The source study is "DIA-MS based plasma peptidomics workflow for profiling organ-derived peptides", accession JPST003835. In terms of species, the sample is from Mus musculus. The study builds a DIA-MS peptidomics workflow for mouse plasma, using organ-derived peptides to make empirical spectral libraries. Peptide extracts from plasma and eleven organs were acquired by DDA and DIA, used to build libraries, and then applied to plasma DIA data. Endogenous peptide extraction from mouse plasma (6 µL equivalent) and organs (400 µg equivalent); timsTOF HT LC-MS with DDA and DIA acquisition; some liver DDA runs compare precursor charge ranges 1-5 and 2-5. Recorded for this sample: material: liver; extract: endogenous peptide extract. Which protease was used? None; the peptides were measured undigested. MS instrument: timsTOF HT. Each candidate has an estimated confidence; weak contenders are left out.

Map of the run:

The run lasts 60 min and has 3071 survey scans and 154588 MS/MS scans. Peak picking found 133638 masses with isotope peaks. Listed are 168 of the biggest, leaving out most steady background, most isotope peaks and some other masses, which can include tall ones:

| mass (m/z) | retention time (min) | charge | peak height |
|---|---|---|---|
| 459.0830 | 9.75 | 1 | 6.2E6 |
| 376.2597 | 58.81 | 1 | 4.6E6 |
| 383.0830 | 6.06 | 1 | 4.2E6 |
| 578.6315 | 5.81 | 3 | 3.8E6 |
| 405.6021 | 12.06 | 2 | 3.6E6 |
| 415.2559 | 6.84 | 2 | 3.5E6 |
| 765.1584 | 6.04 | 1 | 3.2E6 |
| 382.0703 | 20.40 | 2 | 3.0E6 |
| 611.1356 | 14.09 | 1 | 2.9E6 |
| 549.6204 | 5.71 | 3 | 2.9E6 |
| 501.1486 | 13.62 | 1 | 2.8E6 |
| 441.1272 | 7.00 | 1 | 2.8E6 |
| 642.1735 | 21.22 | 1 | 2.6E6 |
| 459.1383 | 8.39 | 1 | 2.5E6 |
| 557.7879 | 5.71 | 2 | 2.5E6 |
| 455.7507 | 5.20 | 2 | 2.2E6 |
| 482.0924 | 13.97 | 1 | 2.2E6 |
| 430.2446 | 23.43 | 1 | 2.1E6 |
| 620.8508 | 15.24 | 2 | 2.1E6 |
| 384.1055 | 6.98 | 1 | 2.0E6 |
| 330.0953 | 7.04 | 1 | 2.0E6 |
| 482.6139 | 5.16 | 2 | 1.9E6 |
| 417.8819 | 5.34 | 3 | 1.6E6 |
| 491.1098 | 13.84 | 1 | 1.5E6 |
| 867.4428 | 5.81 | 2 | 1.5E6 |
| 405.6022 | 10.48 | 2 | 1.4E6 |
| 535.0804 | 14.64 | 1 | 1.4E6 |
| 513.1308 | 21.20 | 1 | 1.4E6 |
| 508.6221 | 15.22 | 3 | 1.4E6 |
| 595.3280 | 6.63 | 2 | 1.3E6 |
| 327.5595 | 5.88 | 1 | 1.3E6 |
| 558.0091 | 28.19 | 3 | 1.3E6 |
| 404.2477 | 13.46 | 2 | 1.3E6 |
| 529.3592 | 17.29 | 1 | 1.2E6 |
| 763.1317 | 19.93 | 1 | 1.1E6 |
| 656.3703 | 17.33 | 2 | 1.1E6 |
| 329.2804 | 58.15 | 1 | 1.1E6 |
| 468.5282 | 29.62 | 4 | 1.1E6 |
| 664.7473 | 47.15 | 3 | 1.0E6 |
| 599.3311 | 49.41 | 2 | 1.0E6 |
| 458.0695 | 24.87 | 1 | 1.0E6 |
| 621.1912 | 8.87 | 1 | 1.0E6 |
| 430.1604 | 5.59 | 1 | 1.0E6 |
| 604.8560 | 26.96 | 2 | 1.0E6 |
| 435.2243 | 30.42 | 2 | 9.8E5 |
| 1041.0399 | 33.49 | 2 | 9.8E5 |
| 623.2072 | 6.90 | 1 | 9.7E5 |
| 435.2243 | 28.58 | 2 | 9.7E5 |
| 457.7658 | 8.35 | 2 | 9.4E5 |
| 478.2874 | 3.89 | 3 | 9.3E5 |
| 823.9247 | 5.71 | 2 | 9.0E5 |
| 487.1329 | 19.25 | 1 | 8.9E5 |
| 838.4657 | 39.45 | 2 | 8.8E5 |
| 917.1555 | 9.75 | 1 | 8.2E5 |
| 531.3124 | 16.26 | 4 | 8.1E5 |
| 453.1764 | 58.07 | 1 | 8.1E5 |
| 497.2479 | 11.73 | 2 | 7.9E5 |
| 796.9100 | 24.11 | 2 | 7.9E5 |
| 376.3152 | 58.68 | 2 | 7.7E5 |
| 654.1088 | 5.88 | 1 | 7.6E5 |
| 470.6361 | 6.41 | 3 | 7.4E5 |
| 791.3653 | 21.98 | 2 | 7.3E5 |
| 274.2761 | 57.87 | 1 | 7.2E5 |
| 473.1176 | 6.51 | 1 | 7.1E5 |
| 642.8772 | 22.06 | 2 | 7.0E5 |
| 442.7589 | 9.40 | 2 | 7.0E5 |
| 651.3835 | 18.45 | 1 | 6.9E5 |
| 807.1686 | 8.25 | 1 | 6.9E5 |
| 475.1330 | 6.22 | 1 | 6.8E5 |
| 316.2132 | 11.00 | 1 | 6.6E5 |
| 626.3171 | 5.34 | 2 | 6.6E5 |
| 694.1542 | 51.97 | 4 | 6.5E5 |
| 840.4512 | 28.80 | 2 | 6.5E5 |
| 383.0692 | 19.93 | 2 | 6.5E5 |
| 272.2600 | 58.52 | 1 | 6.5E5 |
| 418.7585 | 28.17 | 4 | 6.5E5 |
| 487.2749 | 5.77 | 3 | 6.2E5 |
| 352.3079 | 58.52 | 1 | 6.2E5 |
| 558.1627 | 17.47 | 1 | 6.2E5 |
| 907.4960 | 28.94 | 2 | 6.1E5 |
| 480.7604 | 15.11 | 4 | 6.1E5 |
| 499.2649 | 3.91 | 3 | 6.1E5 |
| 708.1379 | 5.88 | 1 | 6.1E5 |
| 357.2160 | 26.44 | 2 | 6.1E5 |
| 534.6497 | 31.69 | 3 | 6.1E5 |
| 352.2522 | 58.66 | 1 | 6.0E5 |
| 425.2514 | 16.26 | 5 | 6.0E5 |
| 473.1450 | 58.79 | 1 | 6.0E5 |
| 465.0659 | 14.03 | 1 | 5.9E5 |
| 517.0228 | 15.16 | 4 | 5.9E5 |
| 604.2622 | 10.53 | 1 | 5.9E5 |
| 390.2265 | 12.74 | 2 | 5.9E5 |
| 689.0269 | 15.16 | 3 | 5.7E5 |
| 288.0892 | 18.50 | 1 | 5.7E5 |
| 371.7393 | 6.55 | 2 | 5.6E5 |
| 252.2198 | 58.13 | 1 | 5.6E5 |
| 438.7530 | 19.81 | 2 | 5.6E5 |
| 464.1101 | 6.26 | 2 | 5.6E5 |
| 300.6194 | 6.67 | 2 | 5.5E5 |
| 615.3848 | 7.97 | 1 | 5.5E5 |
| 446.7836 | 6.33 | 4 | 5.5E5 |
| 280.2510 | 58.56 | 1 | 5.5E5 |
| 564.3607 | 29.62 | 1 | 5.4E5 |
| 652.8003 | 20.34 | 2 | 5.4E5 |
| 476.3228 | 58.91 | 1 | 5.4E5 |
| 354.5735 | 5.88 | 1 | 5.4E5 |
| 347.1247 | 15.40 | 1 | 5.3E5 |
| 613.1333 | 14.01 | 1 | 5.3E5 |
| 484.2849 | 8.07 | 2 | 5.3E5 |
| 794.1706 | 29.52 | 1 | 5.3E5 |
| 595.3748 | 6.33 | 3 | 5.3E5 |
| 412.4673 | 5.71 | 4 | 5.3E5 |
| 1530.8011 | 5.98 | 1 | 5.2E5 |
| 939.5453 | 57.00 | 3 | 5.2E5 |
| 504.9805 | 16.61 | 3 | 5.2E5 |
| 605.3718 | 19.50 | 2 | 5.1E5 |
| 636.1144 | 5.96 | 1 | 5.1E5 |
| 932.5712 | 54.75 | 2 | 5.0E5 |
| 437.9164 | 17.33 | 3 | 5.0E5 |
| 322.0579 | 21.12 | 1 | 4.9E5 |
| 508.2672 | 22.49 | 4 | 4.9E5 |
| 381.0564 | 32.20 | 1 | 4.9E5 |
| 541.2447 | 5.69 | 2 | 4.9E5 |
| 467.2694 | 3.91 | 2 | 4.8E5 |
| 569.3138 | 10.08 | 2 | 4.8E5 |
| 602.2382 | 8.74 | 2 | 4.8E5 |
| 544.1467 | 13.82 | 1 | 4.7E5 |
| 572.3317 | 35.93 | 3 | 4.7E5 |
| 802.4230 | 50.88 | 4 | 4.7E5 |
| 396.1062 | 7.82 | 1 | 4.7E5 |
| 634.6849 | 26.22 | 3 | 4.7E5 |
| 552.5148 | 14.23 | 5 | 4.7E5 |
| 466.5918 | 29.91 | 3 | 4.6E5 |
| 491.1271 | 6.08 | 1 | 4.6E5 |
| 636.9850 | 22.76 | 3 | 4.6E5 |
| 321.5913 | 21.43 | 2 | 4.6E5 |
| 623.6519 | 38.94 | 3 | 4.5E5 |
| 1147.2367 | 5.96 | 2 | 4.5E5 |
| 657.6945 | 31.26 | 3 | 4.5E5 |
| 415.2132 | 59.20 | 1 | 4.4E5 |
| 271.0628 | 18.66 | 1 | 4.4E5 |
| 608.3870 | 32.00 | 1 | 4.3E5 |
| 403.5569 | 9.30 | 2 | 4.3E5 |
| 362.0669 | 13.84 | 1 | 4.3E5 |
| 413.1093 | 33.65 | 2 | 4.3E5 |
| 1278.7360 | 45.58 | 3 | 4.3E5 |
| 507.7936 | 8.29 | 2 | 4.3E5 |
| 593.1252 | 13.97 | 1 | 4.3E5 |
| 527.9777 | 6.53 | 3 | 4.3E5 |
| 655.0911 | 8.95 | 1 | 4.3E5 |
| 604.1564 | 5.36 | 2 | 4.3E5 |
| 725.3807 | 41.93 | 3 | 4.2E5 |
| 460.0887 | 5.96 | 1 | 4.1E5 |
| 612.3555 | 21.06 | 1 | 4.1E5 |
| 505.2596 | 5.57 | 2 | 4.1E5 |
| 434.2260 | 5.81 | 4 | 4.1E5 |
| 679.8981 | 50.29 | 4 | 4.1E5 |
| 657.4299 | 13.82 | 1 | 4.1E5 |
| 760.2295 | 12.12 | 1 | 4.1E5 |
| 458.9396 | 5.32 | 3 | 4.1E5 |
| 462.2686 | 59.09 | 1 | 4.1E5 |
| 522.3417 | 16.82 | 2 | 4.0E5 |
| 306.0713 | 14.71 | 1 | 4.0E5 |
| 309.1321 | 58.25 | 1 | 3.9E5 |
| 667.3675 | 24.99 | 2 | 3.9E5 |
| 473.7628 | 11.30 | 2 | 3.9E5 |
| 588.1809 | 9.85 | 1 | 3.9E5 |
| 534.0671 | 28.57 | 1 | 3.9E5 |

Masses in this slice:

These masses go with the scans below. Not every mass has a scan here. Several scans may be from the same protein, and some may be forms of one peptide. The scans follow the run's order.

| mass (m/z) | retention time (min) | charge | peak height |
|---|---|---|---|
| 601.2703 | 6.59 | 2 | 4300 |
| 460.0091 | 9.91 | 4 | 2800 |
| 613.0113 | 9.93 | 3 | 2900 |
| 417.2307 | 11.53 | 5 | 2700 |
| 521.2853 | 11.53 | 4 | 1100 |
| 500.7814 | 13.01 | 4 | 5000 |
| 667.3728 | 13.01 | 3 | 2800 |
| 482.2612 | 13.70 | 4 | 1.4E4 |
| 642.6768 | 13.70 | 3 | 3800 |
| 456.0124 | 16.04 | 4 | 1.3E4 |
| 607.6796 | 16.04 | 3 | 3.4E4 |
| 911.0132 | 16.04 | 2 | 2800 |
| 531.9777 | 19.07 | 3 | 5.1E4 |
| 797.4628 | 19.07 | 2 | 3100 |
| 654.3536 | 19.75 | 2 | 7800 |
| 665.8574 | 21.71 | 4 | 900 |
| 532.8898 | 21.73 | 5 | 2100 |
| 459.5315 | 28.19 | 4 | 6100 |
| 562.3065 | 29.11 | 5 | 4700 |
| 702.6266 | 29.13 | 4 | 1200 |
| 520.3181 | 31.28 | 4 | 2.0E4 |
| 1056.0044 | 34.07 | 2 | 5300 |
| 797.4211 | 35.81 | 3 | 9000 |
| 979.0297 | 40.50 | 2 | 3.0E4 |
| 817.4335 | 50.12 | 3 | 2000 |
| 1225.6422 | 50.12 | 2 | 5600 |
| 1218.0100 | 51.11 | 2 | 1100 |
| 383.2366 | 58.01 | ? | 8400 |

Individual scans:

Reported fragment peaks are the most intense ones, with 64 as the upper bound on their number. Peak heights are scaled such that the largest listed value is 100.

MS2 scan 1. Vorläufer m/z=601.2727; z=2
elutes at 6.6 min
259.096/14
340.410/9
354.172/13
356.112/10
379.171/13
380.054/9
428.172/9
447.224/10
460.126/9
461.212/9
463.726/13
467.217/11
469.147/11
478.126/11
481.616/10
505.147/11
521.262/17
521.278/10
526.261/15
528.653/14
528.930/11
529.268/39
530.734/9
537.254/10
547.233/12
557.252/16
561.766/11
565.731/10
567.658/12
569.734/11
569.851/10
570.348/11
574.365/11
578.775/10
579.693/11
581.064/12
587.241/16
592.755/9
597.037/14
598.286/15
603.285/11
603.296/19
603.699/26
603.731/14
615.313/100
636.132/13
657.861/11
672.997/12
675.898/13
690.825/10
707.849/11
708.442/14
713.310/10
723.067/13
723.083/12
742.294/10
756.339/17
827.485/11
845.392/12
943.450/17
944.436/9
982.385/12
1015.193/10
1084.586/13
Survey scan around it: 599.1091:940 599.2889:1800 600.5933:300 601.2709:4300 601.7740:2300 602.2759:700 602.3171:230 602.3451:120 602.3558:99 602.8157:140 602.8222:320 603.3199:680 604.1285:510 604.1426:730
Peak annotations: y4 447.224, y6 615.313, y9 943.450, b2 259.096, b5 587.241, y6-17 598.286, y7-17 713.310, y9-17(2+) 463.726, p-17(2+) 592.755
Match: EEVNDPAKNDA [90%]

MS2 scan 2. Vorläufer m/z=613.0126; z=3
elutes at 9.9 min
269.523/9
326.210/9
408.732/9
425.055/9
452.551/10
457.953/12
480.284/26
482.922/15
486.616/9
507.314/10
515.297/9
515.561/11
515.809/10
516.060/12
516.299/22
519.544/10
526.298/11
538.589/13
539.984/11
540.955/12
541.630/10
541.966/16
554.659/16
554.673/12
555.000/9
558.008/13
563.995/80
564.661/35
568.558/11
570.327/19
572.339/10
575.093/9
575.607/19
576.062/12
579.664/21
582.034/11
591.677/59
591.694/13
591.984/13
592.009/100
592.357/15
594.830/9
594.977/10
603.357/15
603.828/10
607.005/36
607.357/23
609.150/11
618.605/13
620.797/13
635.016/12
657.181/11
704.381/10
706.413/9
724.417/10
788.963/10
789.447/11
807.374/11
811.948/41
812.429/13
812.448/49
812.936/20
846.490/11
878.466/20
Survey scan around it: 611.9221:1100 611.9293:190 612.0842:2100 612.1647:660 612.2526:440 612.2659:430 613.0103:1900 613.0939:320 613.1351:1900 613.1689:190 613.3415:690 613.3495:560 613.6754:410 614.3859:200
Peak annotations: y8 878.466, y11(2+) 603.357, y13(2+) 704.381, y15(2+) 811.948, y15(3+) 541.630, b9(2+) 480.284, b12(2+) 594.830, p-64(3+) 591.677, p-18(3+) 607.005, y15(3+)+i 541.966, p-64(3+)+i 592.009, y15(2+)+i 812.448
Match: TLSKSDAKKAASKM[+15.9949]LLE [90%]

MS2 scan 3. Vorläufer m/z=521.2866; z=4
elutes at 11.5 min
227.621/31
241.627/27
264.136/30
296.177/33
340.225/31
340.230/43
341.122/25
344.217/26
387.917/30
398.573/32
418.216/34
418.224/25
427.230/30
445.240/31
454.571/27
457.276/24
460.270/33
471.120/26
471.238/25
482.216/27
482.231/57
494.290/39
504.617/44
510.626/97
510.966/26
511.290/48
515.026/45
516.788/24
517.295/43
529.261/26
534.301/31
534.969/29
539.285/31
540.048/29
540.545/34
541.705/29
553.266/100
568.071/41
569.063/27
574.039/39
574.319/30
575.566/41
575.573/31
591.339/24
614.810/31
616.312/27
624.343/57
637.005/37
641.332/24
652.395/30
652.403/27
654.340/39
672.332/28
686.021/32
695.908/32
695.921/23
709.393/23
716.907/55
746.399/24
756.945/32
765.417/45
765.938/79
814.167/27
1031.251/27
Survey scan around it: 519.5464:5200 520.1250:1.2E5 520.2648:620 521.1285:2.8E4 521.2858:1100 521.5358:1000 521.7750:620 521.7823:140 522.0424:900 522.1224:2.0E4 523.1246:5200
Peak annotations: y3 494.290, y4 591.339, y4(2+) 296.177, y9(2+) 539.285, y11(2+) 624.343, y13(2+) 716.907, y14(2+) 765.417, y14(3+) 510.626, y15(3+) 534.301, b4 482.231, b5 553.266, b8(2+) 418.224, b13(2+) 654.340, b15(2+) 746.399, y4-17 574.319, p-18(4+) 516.788
Match: GRMHAPGKGLSQSALPYRR [90%]

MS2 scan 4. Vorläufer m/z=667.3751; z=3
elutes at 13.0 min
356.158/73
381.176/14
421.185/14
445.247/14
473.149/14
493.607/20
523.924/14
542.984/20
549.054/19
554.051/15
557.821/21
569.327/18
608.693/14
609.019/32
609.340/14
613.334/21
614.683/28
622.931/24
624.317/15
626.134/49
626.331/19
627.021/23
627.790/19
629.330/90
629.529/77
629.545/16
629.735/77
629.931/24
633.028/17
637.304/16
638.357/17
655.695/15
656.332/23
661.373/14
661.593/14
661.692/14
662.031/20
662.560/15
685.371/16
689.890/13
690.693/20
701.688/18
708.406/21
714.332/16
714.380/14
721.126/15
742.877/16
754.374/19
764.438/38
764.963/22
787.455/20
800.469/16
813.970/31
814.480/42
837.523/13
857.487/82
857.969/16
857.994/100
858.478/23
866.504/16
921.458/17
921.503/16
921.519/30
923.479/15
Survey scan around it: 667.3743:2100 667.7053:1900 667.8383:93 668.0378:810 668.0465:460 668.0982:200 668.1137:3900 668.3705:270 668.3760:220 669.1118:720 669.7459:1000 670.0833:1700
Peak annotations: y5 613.334, y13(2+) 764.438, y14(2+) 813.970, y15(2+) 857.487, y16(2+) 921.519, y16(3+) 614.683, y17(3+) 638.357, b4-18 356.158, b12-17(2+) 629.330, b13-18(2+) 685.371, p-18(3+) 661.373, p-17(3+) 661.692, p-17(3+)+i 662.031, y14(2+)+i 814.480, y15(2+)+i 857.994
Match: SAQSVLDSKVMKIKSKHN [90%]

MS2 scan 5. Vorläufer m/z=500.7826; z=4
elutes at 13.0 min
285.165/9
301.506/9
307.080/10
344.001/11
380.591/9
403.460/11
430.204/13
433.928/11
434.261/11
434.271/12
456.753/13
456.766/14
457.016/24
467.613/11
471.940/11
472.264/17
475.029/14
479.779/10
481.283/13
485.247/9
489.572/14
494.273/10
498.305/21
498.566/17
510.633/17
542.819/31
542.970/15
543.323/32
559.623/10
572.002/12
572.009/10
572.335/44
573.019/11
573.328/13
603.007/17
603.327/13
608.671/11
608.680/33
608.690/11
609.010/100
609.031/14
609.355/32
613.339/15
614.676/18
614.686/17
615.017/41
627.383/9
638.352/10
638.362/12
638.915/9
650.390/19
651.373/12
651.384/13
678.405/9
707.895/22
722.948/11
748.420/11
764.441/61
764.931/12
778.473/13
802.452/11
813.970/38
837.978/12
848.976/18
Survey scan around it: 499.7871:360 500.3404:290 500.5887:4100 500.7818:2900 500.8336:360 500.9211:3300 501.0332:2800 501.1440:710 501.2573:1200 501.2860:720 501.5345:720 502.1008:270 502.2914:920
Same neutral mass as scan 4, at another charge and at about the same time. Recurring here: that scan's y5, y13(2+), y14(2+), y16(3+) and y17(3+).
Peak annotations: y4 485.247, y5 613.339, y9(2+) 542.819, y11(2+) 650.390, y11(3+) 433.928, y12(2+) 707.895, y12(3+) 472.264, y13(2+) 764.441, y14(2+) 813.970, y15(3+) 572.002, y16(3+) 614.676, y17(3+) 638.362, y15-17(2+) 848.976, y11(3+)+i 434.261, y9(2+)+i 543.323
Match: SAQSVLDSKVMKIKSKHN [99%]

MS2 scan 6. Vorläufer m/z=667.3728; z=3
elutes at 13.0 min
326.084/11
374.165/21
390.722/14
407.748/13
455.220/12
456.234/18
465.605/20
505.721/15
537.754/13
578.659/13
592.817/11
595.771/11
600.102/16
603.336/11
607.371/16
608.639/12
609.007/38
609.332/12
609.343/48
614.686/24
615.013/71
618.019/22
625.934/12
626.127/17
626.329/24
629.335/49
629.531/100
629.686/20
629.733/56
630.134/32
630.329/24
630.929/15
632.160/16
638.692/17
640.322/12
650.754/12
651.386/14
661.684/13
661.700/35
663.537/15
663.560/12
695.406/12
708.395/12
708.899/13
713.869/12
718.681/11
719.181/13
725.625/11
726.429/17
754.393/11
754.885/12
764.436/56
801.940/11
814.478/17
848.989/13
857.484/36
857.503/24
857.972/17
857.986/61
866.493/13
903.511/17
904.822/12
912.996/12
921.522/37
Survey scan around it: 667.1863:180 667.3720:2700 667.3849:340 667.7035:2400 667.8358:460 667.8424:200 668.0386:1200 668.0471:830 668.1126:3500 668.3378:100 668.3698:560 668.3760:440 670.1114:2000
Same precursor as scan 4 and at about the same time. Recurring here: scan 4's y13(2+), y15(2+) and y16(2+).
Peak annotations: y6 726.429, y13(2+) 764.436, y15(2+) 857.484, y16(2+) 921.522, b4 374.165, b15(2+) 801.940, y15-17(2+) 848.989, y16-17(2+) 912.996, b5-18 455.220, b12-17(2+) 629.335, p-17(3+) 661.700, y15(2+)+i 857.986
Match: SAQSVLDSKVMKIKSKHN [90%]

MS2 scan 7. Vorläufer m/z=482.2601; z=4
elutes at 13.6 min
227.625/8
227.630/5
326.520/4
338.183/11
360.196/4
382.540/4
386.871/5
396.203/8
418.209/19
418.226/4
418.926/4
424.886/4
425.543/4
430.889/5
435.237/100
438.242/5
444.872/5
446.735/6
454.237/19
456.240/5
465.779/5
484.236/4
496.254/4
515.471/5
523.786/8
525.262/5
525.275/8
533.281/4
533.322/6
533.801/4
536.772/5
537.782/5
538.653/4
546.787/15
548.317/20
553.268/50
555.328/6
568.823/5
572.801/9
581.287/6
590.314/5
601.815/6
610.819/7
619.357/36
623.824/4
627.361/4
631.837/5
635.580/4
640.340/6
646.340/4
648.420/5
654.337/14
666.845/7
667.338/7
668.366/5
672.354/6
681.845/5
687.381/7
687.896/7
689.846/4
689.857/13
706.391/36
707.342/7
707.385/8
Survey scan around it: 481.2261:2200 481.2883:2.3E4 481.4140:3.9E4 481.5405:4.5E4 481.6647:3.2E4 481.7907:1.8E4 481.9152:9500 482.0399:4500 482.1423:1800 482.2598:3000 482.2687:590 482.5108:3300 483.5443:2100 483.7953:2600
Against scan 3, the neutral mass is about 156.11 Da lighter. Shared peaks include scan 3's b5, b8(2+) and b13(2+). Shifted by that mass: that scan's y3 to 338.183 (y2 here), y4 to 435.237 (y3 here).
Peak annotations: y2 338.183, y3 435.237, y4 548.317, y5 619.357, y6 706.391, y13(2+) 687.381, b5 553.268, b7 707.342, b8(2+) 418.226, b9(2+) 446.735, b11(2+) 546.787, b12(2+) 610.819, b13(2+) 654.337, b14(2+) 689.857, y3-17 418.209, b11-18(2+) 537.782, b12-18(2+) 601.815, a5 525.275
Match: GRMHAPGKGLSQSALPYR [99%]

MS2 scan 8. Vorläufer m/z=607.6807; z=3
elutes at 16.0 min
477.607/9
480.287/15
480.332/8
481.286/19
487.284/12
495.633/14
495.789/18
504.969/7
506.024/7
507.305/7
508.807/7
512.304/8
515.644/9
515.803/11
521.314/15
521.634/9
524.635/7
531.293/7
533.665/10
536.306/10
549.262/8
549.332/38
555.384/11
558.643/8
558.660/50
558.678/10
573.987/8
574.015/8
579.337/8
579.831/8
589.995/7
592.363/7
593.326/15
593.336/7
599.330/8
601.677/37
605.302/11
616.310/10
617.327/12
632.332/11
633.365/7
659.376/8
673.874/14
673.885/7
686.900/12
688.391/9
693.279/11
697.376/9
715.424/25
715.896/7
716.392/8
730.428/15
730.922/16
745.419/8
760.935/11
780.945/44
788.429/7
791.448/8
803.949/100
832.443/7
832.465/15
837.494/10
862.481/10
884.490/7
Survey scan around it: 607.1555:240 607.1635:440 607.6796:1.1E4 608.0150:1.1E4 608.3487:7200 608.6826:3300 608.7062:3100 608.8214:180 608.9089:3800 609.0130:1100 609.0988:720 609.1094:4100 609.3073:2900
Relative to scan 2, the neutral mass is about 16.00 Da lighter. Recurring here: that scan's b9(2+). Moved by the same mass, divided by the ion's charge: that scan's y8 to 862.481, y15(2+) to 803.949, y15(3+) to 536.306.
Peak annotations: y5 633.365, y7 791.448, y8 862.481, y9(2+) 495.789, y15(2+) 803.949, y15(3+) 536.306, b6 632.332, b9(2+) 480.287, b10(2+) 515.803, b15(2+) 780.945, b16(2+) 837.494, y9-17(2+) 487.284, b14-17(2+) 715.896, p-18(3+) 601.677, b14-17(2+)+i 716.392
Match: TLSKSDAKKAASKMLLE [99%]

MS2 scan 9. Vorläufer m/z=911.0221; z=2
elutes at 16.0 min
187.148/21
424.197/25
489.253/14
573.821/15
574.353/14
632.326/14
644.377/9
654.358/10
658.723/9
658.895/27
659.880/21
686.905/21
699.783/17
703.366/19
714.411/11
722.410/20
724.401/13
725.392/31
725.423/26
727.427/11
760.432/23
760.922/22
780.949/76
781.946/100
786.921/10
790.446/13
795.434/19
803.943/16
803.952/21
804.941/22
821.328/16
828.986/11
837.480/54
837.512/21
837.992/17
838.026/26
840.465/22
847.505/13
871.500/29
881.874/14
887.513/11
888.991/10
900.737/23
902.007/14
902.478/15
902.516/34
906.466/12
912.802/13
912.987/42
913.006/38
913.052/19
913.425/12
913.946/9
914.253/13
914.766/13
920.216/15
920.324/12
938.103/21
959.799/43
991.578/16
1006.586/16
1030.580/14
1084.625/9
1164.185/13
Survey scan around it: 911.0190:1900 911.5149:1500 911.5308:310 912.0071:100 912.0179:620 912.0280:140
The same neutral mass as scan 8, in a different charge state and at about the same time. Recurring here: scan 8's b6, b15(2+), b16(2+) and y15(2+).
Peak annotations: y14(2+) 760.432, y15(2+) 803.943, b6 632.326, b7 703.366, b10 1030.580, b14(2+) 724.401, b15(2+) 780.949, b16(2+) 837.480, y15-17(2+) 795.434, b16-17(2+) 828.986, a2 187.148, p-18(2+) 902.007
Match: TLSKSDAKKAASKMLLE [90%]

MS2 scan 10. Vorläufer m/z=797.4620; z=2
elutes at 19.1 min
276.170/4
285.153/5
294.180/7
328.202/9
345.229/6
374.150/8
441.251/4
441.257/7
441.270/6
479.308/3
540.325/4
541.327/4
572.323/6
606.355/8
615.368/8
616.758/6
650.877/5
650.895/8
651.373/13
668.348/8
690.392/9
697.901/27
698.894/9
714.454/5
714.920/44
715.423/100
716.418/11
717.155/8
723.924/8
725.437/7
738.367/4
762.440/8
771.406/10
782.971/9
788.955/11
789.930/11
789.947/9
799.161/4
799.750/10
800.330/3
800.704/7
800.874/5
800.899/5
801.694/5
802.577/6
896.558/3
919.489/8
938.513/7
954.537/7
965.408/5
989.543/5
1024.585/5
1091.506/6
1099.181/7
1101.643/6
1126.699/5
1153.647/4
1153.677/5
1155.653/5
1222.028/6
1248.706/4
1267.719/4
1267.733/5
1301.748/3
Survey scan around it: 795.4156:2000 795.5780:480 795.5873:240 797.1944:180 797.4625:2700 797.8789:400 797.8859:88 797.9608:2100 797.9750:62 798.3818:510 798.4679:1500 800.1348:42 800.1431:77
Peak annotations: y2 294.180, y3 441.251, y4 540.325, y8 1024.585, y9 1153.647, y11(2+) 697.901, b3 328.202, b10 1153.677, b11(2+) 650.877, b12(2+) 714.920, y2-18 276.170, y10-18 1248.706, p-17(2+) 788.955
Match: AKQIEEARKVFKF [99%]

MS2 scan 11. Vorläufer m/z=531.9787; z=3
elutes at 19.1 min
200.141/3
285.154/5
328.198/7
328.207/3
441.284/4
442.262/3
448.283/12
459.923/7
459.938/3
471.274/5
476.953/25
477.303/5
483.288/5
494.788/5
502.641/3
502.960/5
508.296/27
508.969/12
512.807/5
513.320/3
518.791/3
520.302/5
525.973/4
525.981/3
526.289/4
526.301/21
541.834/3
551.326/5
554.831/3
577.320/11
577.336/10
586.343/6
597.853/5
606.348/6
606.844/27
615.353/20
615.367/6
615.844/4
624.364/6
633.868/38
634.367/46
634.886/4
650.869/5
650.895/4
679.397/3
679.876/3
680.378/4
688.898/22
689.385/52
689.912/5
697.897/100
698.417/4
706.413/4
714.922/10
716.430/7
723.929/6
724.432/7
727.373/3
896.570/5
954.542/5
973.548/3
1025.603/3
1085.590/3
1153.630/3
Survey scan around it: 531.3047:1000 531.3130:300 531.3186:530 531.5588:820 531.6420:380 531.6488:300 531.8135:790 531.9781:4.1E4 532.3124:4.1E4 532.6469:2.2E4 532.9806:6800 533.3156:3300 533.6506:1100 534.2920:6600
Same neutral mass as scan 10, in a different charge state and at about the same time. The peaks in common include scan 10's b3, b11(2+), b12(2+), y9 and y11(2+).
Peak annotations: y7(2+) 448.283, y8(2+) 512.807, y9 1153.630, y9(2+) 577.320, y10(2+) 633.868, y11(2+) 697.897, y12(3+) 508.296, b2 200.141, b3 328.198, b4 441.284, b10(2+) 577.336, b11(2+) 650.869, b12(2+) 714.922, y11-18(2+) 688.898, y11-17(2+) 689.385, b9-18(2+) 518.791, b12-17(2+) 706.413, p-18(3+) 525.973, p-17(3+) 526.301, y10(2+)+i 634.367
Match: AKQIEEARKVFKF [99%]

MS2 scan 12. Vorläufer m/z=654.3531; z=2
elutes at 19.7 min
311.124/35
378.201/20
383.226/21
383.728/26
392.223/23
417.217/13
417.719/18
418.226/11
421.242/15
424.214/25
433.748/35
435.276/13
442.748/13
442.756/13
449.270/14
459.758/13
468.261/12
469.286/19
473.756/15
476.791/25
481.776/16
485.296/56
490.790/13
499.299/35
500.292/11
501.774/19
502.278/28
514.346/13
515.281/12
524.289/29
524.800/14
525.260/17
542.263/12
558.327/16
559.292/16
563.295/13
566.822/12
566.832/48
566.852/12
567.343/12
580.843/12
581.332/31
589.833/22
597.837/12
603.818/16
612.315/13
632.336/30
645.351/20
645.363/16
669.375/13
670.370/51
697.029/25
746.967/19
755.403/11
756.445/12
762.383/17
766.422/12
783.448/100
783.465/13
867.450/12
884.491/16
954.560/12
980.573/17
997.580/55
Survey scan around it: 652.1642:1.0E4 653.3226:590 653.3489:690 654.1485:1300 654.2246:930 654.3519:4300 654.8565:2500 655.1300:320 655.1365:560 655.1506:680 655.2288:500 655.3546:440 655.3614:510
Peak annotations: y2 311.124, y3 424.214, y4 525.260, y6 766.422, y6(2+) 383.728, y10(2+) 597.837, b5 542.263, b6 670.370, b7 783.448, b7(2+) 392.223, b8 884.491, b8(2+) 442.748, b9 997.580, b9(2+) 499.299, y9-18(2+) 524.800, b7-18(2+) 383.226, b8-18(2+) 433.748, p-18(2+) 645.351, int. TLY 378.201
Match: [+42.0106]-AQRSGKITLYE [99%]

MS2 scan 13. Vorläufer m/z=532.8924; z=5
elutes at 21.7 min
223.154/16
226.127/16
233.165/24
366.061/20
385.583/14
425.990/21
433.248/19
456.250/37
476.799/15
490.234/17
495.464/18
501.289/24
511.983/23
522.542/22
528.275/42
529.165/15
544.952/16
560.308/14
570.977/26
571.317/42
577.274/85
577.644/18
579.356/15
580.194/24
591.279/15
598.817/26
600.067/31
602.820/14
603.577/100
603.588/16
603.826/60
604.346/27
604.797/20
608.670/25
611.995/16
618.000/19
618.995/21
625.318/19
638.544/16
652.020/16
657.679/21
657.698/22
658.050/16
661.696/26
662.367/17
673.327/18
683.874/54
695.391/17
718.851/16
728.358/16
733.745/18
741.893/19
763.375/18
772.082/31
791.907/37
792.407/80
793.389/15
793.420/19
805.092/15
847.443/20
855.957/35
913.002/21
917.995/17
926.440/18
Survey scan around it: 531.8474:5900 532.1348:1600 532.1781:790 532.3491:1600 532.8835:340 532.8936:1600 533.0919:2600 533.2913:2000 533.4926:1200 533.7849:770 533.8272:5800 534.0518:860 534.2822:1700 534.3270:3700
Peak annotations: y6 763.375, y7 926.440, y11(2+) 683.874, y11(3+) 456.250, y13(2+) 791.907, y13(3+) 528.275, y14(2+) 855.957, y14(3+) 570.977, y15(3+) 608.670, y16(3+) 657.698, y17(3+) 695.391, b5 577.274, y14-17(2+) 847.443, b6-17 673.327, a2 223.154, int. DNLF 490.234
Match: HIPDNLFLKTDGRVKYTMNRNK [90%]

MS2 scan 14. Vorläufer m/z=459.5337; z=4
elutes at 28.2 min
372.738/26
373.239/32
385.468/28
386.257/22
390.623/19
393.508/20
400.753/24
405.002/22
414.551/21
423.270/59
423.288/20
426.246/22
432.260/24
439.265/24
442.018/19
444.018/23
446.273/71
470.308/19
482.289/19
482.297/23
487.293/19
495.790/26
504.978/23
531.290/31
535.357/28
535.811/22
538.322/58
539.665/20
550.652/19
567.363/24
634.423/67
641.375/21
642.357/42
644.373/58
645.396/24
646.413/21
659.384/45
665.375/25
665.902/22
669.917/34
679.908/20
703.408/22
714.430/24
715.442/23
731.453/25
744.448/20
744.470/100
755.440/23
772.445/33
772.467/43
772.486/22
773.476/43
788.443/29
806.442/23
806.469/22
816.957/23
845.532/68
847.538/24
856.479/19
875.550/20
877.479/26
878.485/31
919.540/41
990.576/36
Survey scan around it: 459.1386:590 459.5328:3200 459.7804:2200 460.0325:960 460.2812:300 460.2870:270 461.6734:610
Peak annotations: y4 535.357, y5 634.423, y7 845.532, y7(2+) 423.270, y14(3+) 539.665, y14(4+) 405.002, b8 877.479, b9 990.576, b9(2+) 495.790, y6-17 731.453, b7-18 772.445, b10-17(2+) 535.811, b12-17(2+) 642.357, int. PNVK 439.265, int. NVKK 470.308, int. PNVKK 567.363, int. PNVKKF 714.430
Match: AFKSRISSLPNVKKFL [90%]

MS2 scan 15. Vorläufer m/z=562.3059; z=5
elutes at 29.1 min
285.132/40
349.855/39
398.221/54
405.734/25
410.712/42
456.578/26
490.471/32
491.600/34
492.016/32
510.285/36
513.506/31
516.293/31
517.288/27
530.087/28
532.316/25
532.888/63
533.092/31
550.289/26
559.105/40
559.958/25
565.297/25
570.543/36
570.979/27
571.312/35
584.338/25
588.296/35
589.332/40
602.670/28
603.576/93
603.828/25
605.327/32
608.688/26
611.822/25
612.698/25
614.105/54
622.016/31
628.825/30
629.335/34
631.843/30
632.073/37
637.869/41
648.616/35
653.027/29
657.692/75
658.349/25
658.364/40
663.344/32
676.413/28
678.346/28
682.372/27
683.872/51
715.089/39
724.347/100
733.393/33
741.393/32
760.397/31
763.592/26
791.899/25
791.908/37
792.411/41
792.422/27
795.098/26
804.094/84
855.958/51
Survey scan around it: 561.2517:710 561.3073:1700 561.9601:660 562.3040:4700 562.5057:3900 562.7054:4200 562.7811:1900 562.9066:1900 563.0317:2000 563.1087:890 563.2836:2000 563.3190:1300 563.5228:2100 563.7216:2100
Compared with scan 13, the neutral mass is about 147.07 Da heavier. Recurring here: that scan's y11(2+), y13(2+), y14(2+), y14(3+) and y16(3+). Shifted by that mass: that scan's b5 to 724.347 (b6 here).
Peak annotations: y11(2+) 683.872, y12(2+) 741.393, y13(2+) 791.908, y14(2+) 855.958, y14(3+) 570.979, y16(3+) 657.692, y18(3+) 733.393, y20(3+) 804.094, y22(5+) 532.888, b2 285.132, b3 398.221, b6 724.347, b17(3+) 682.372, y22(5+)+i 533.092, y14(3+)+i 571.312, y13(2+)+i 792.411
Match: FHIPDNLFLKTDGRVKYTMNRNK [90%]

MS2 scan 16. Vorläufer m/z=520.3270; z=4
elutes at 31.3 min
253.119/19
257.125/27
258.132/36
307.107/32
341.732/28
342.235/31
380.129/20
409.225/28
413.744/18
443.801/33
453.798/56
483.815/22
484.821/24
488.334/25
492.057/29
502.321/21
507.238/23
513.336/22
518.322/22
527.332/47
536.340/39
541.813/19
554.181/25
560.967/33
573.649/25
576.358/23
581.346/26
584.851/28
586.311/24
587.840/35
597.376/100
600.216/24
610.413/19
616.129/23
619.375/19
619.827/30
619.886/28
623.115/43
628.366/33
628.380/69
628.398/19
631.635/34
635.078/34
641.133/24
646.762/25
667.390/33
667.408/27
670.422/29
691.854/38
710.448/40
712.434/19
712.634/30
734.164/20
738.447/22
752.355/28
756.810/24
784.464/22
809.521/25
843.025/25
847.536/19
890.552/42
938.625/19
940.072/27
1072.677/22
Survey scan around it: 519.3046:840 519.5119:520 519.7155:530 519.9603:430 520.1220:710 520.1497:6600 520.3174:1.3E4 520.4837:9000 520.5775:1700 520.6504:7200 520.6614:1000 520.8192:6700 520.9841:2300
Peak annotations: y2 253.119, y9(2+) 536.340, y11(2+) 628.380, b3 257.125, b6 597.376, y9-18(2+) 527.332, y11-18(2+) 619.375
Match: AGQLKVIIPSPKRPVKLFS [90%]

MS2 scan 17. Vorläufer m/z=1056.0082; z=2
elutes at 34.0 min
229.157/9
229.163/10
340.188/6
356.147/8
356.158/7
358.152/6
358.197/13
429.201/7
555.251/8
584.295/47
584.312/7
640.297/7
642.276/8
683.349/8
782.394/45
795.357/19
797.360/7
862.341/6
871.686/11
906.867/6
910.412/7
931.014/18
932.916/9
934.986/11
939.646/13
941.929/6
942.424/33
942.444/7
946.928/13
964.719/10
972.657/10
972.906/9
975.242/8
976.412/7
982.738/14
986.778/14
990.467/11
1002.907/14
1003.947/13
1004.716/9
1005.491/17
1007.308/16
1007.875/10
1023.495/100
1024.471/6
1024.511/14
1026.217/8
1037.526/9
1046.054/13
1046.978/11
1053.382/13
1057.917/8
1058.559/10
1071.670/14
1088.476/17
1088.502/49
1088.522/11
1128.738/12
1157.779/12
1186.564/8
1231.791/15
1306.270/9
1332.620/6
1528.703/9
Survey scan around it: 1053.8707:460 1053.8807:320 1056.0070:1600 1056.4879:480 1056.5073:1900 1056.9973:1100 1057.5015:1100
Peak annotations: y2 229.157, y3 358.197, y5 584.295, y7 782.394, y10 1023.495, b8 862.341, b10 1088.502, b18(2+) 941.929, b19(2+) 990.467, y3-18 340.188, y10-18 1005.491, b18-18(2+) 932.916, int. PEE 356.147
Match: HDPDPNGELLPGSPTPEEPI [90%]

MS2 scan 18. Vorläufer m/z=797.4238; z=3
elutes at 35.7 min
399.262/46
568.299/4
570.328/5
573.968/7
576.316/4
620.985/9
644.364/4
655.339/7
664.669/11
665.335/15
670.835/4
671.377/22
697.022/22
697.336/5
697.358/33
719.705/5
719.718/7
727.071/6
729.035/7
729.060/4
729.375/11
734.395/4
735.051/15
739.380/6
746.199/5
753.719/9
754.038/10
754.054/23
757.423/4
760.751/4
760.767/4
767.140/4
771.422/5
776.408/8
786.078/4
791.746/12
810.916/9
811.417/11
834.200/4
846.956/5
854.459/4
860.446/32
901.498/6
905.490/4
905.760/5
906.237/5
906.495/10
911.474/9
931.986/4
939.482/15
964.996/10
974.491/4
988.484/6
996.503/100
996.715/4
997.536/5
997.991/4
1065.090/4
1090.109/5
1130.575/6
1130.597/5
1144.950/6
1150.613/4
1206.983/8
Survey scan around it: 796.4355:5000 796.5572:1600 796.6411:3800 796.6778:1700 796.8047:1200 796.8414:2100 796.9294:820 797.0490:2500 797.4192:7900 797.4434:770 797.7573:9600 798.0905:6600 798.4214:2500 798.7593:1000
Peak annotations: y4 399.262, y6 570.328, y7 671.377, y21(2+) 1065.090, b10 1150.613, b12(2+) 697.358, b15(2+) 810.916, b16(2+) 860.446, b18(2+) 939.482, b19(2+) 996.503, p-17(3+) 791.746, b15(2+)+i 811.417
Match: NFRSISKAM[+15.9949]VENGGLVTGNPLGI [90%]

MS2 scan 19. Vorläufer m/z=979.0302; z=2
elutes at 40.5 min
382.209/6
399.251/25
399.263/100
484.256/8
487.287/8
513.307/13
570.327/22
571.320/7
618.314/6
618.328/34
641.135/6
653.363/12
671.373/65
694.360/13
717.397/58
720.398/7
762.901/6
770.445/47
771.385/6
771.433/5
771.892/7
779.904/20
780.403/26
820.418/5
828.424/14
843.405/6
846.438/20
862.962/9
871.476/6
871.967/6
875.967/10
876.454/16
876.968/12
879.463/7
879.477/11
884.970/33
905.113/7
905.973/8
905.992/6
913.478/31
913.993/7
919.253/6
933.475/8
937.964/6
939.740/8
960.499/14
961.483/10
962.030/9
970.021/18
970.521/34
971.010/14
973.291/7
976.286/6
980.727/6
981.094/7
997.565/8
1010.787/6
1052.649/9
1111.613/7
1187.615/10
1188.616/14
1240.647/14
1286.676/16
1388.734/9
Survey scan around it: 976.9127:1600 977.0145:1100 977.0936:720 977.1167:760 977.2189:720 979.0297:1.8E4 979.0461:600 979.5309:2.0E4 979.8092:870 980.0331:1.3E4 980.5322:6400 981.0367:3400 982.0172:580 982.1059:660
Against scan 18, the neutral mass is about 433.20 Da lighter. Shared peaks include scan 18's y4, y6 and y7. Moved by the same mass, divided by the ion's charge: scan 18's b10 to 717.397 (b7 here), b19(2+) to 779.904 (b16(2+) here).
Peak annotations: y4 399.263, y5 513.307, y6 570.327, y7 671.373, y8 770.445, y11 997.565, y12 1111.613, y13 1240.647, b5 487.287, b6 618.328, b7 717.397, b8 846.438, b9 960.499, b12 1187.615, b13 1286.676, b14(2+) 694.360, b16(2+) 779.904, b17(2+) 828.424, b18(2+) 884.970, b19(2+) 913.478, y7-18 653.363, b16-17(2+) 771.385, b18-18(2+) 875.967, b18-17(2+) 876.454, p-18(2+) 970.021, p-17(2+) 970.521, int. GNPL 382.209, b16-17(2+)+i 771.892, b16(2+)+i 780.403, b12+i 1188.616
Match: SISKAMVENGGLVTGNPLGI [99%]

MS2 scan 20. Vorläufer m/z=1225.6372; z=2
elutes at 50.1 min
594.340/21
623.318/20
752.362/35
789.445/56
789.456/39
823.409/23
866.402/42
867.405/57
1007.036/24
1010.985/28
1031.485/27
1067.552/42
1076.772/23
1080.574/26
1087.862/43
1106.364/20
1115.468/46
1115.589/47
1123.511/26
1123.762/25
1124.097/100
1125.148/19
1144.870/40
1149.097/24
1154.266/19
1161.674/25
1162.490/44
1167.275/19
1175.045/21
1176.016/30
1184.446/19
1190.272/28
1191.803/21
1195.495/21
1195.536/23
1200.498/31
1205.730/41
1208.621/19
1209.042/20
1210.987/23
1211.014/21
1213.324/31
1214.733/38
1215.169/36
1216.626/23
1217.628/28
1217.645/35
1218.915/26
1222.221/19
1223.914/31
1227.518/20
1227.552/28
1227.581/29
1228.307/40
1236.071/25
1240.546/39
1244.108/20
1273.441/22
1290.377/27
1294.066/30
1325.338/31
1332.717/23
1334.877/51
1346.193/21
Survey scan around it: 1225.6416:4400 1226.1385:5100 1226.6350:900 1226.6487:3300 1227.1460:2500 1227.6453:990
Peak annotations: y7 789.456, b5 623.318, b6 752.362, b7 866.402, b19(2+) 1067.552, b20(2+) 1124.097, b20-17(2+) 1115.589, p-18(2+) 1216.626
Match: QYFALENPGTIRVGDPVYLLGQ [90%]

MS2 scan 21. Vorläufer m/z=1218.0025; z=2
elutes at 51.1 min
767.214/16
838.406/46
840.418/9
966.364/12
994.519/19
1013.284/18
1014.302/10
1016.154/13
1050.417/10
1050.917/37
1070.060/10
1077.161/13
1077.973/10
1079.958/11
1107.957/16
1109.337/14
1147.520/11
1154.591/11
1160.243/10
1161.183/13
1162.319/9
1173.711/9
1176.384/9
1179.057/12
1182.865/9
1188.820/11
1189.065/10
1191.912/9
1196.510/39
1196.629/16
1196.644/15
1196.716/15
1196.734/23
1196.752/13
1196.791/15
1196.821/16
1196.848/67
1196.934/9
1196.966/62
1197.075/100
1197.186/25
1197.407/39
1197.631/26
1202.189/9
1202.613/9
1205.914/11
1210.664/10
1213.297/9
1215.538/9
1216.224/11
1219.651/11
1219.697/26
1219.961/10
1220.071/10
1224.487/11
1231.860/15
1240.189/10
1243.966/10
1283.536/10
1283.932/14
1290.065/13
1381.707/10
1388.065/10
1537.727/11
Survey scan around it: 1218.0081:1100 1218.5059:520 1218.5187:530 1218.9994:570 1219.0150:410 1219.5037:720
Peak annotations: y7 838.406, y8 994.519, y13 1537.727, b6 767.214, b8 1013.284, b17(2+) 1050.417
Match: [+42.0106]-MEDSM[+15.9949]DMDMSPLRPQNYLFG [65%]; else [+42.0106]-M[+15.9949]EDSMDMDMSPLRPQNYLFG [15%]; else [+42.0106]-MEDSMDM[+15.9949]DMSPLRPQNYLFG [5%]
The peaks do not settle the modification site.

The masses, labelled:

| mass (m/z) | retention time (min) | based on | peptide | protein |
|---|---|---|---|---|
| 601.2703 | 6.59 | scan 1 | EEVNDPAKNDA | Acadvl |
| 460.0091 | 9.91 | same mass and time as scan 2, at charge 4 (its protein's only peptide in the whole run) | TLSKSDAKKAASKM[+15.9949]LLE | Chid1 (rests on one peptide) |
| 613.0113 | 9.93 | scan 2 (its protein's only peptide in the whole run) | TLSKSDAKKAASKM[+15.9949]LLE | Chid1 (rests on one peptide) |
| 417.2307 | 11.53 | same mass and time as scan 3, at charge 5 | GRMHAPGKGLSQSALPYRR | Rps13 |
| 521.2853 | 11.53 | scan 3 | GRMHAPGKGLSQSALPYRR | Rps13 |
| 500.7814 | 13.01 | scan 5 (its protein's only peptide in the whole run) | SAQSVLDSKVMKIKSKHN | Ebp (rests on one peptide) |
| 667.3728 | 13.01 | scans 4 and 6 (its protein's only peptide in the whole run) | SAQSVLDSKVMKIKSKHN | Ebp (rests on one peptide) |
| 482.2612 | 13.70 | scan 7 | GRMHAPGKGLSQSALPYR | Rps13 |
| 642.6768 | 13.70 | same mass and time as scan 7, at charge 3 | GRMHAPGKGLSQSALPYR | Rps13 |
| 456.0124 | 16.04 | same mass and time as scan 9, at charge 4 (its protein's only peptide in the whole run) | TLSKSDAKKAASKMLLE | Chid1 (rests on one peptide) |
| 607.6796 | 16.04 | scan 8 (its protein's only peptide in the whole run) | TLSKSDAKKAASKMLLE | Chid1 (rests on one peptide) |
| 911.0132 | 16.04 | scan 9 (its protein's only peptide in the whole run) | TLSKSDAKKAASKMLLE | Chid1 (rests on one peptide) |
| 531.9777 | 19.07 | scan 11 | AKQIEEARKVFKF | Gsta2 |
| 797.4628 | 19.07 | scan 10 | AKQIEEARKVFKF | Gsta2 |
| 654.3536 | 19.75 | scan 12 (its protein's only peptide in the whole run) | [+42.0106]-AQRSGKITLYE | Crygn (rests on one peptide) |
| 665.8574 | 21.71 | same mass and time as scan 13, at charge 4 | HIPDNLFLKTDGRVKYTMNRNK | Apob |
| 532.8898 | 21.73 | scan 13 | HIPDNLFLKTDGRVKYTMNRNK | Apob |
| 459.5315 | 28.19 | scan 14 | AFKSRISSLPNVKKFL | Gsta2 (or a close relative) |
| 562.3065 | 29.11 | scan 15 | FHIPDNLFLKTDGRVKYTMNRNK | Apob |
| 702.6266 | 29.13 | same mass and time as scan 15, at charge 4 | FHIPDNLFLKTDGRVKYTMNRNK | Apob |
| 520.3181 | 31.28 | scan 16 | AGQLKVIIPSPKRPVKLFS | Apob |
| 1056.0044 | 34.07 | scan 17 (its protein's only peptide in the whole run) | HDPDPNGELLPGSPTPEEPI | Slc16a2 (rests on one peptide) |
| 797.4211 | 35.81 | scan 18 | NFRSISKAM[+15.9949]VENGGLVTGNPLGI | Acadvl |
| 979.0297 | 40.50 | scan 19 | SISKAMVENGGLVTGNPLGI | Acadvl |
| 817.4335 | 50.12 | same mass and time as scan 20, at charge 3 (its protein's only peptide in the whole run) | QYFALENPGTIRVGDPVYLLGQ | Mtarc1 (rests on one peptide) |
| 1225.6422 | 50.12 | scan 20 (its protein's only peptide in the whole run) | QYFALENPGTIRVGDPVYLLGQ | Mtarc1 (rests on one peptide) |
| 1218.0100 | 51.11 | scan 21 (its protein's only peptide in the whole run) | [+42.0106]-MEDSM[+15.9949]DMDMSPLRPQNYLFG (site uncertain) | Npm1 (rests on one peptide) |
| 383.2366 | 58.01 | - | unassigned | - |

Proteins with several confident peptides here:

- Scans 1, 18 and 19: 3 peptides of Very long-chain specific acyl-CoA dehydrogenase, mitochondrial (Acadvl, P50544). These scans cover residues 115-125 and 634-656 of its 656 residues.
- Scans 3 and 7: 2 peptides of Small ribosomal subunit protein uS15 (Rps13, P62301). These scans cover residues 2-20 of its 151 residues.
- Scans 10, 11 and 14: 2 peptides of Glutathione S-transferase A2 (Gsta2, P10648). These scans cover residues 183-198 and 210-222 of its 222 residues. 1 of the peptides could also come from a close relative.
- Scans 13, 15 and 16: 3 peptides of Apolipoprotein B-100 (Apob, E9Q414). These scans cover residues 919-937 and 1271-1293 of its 4505 residues.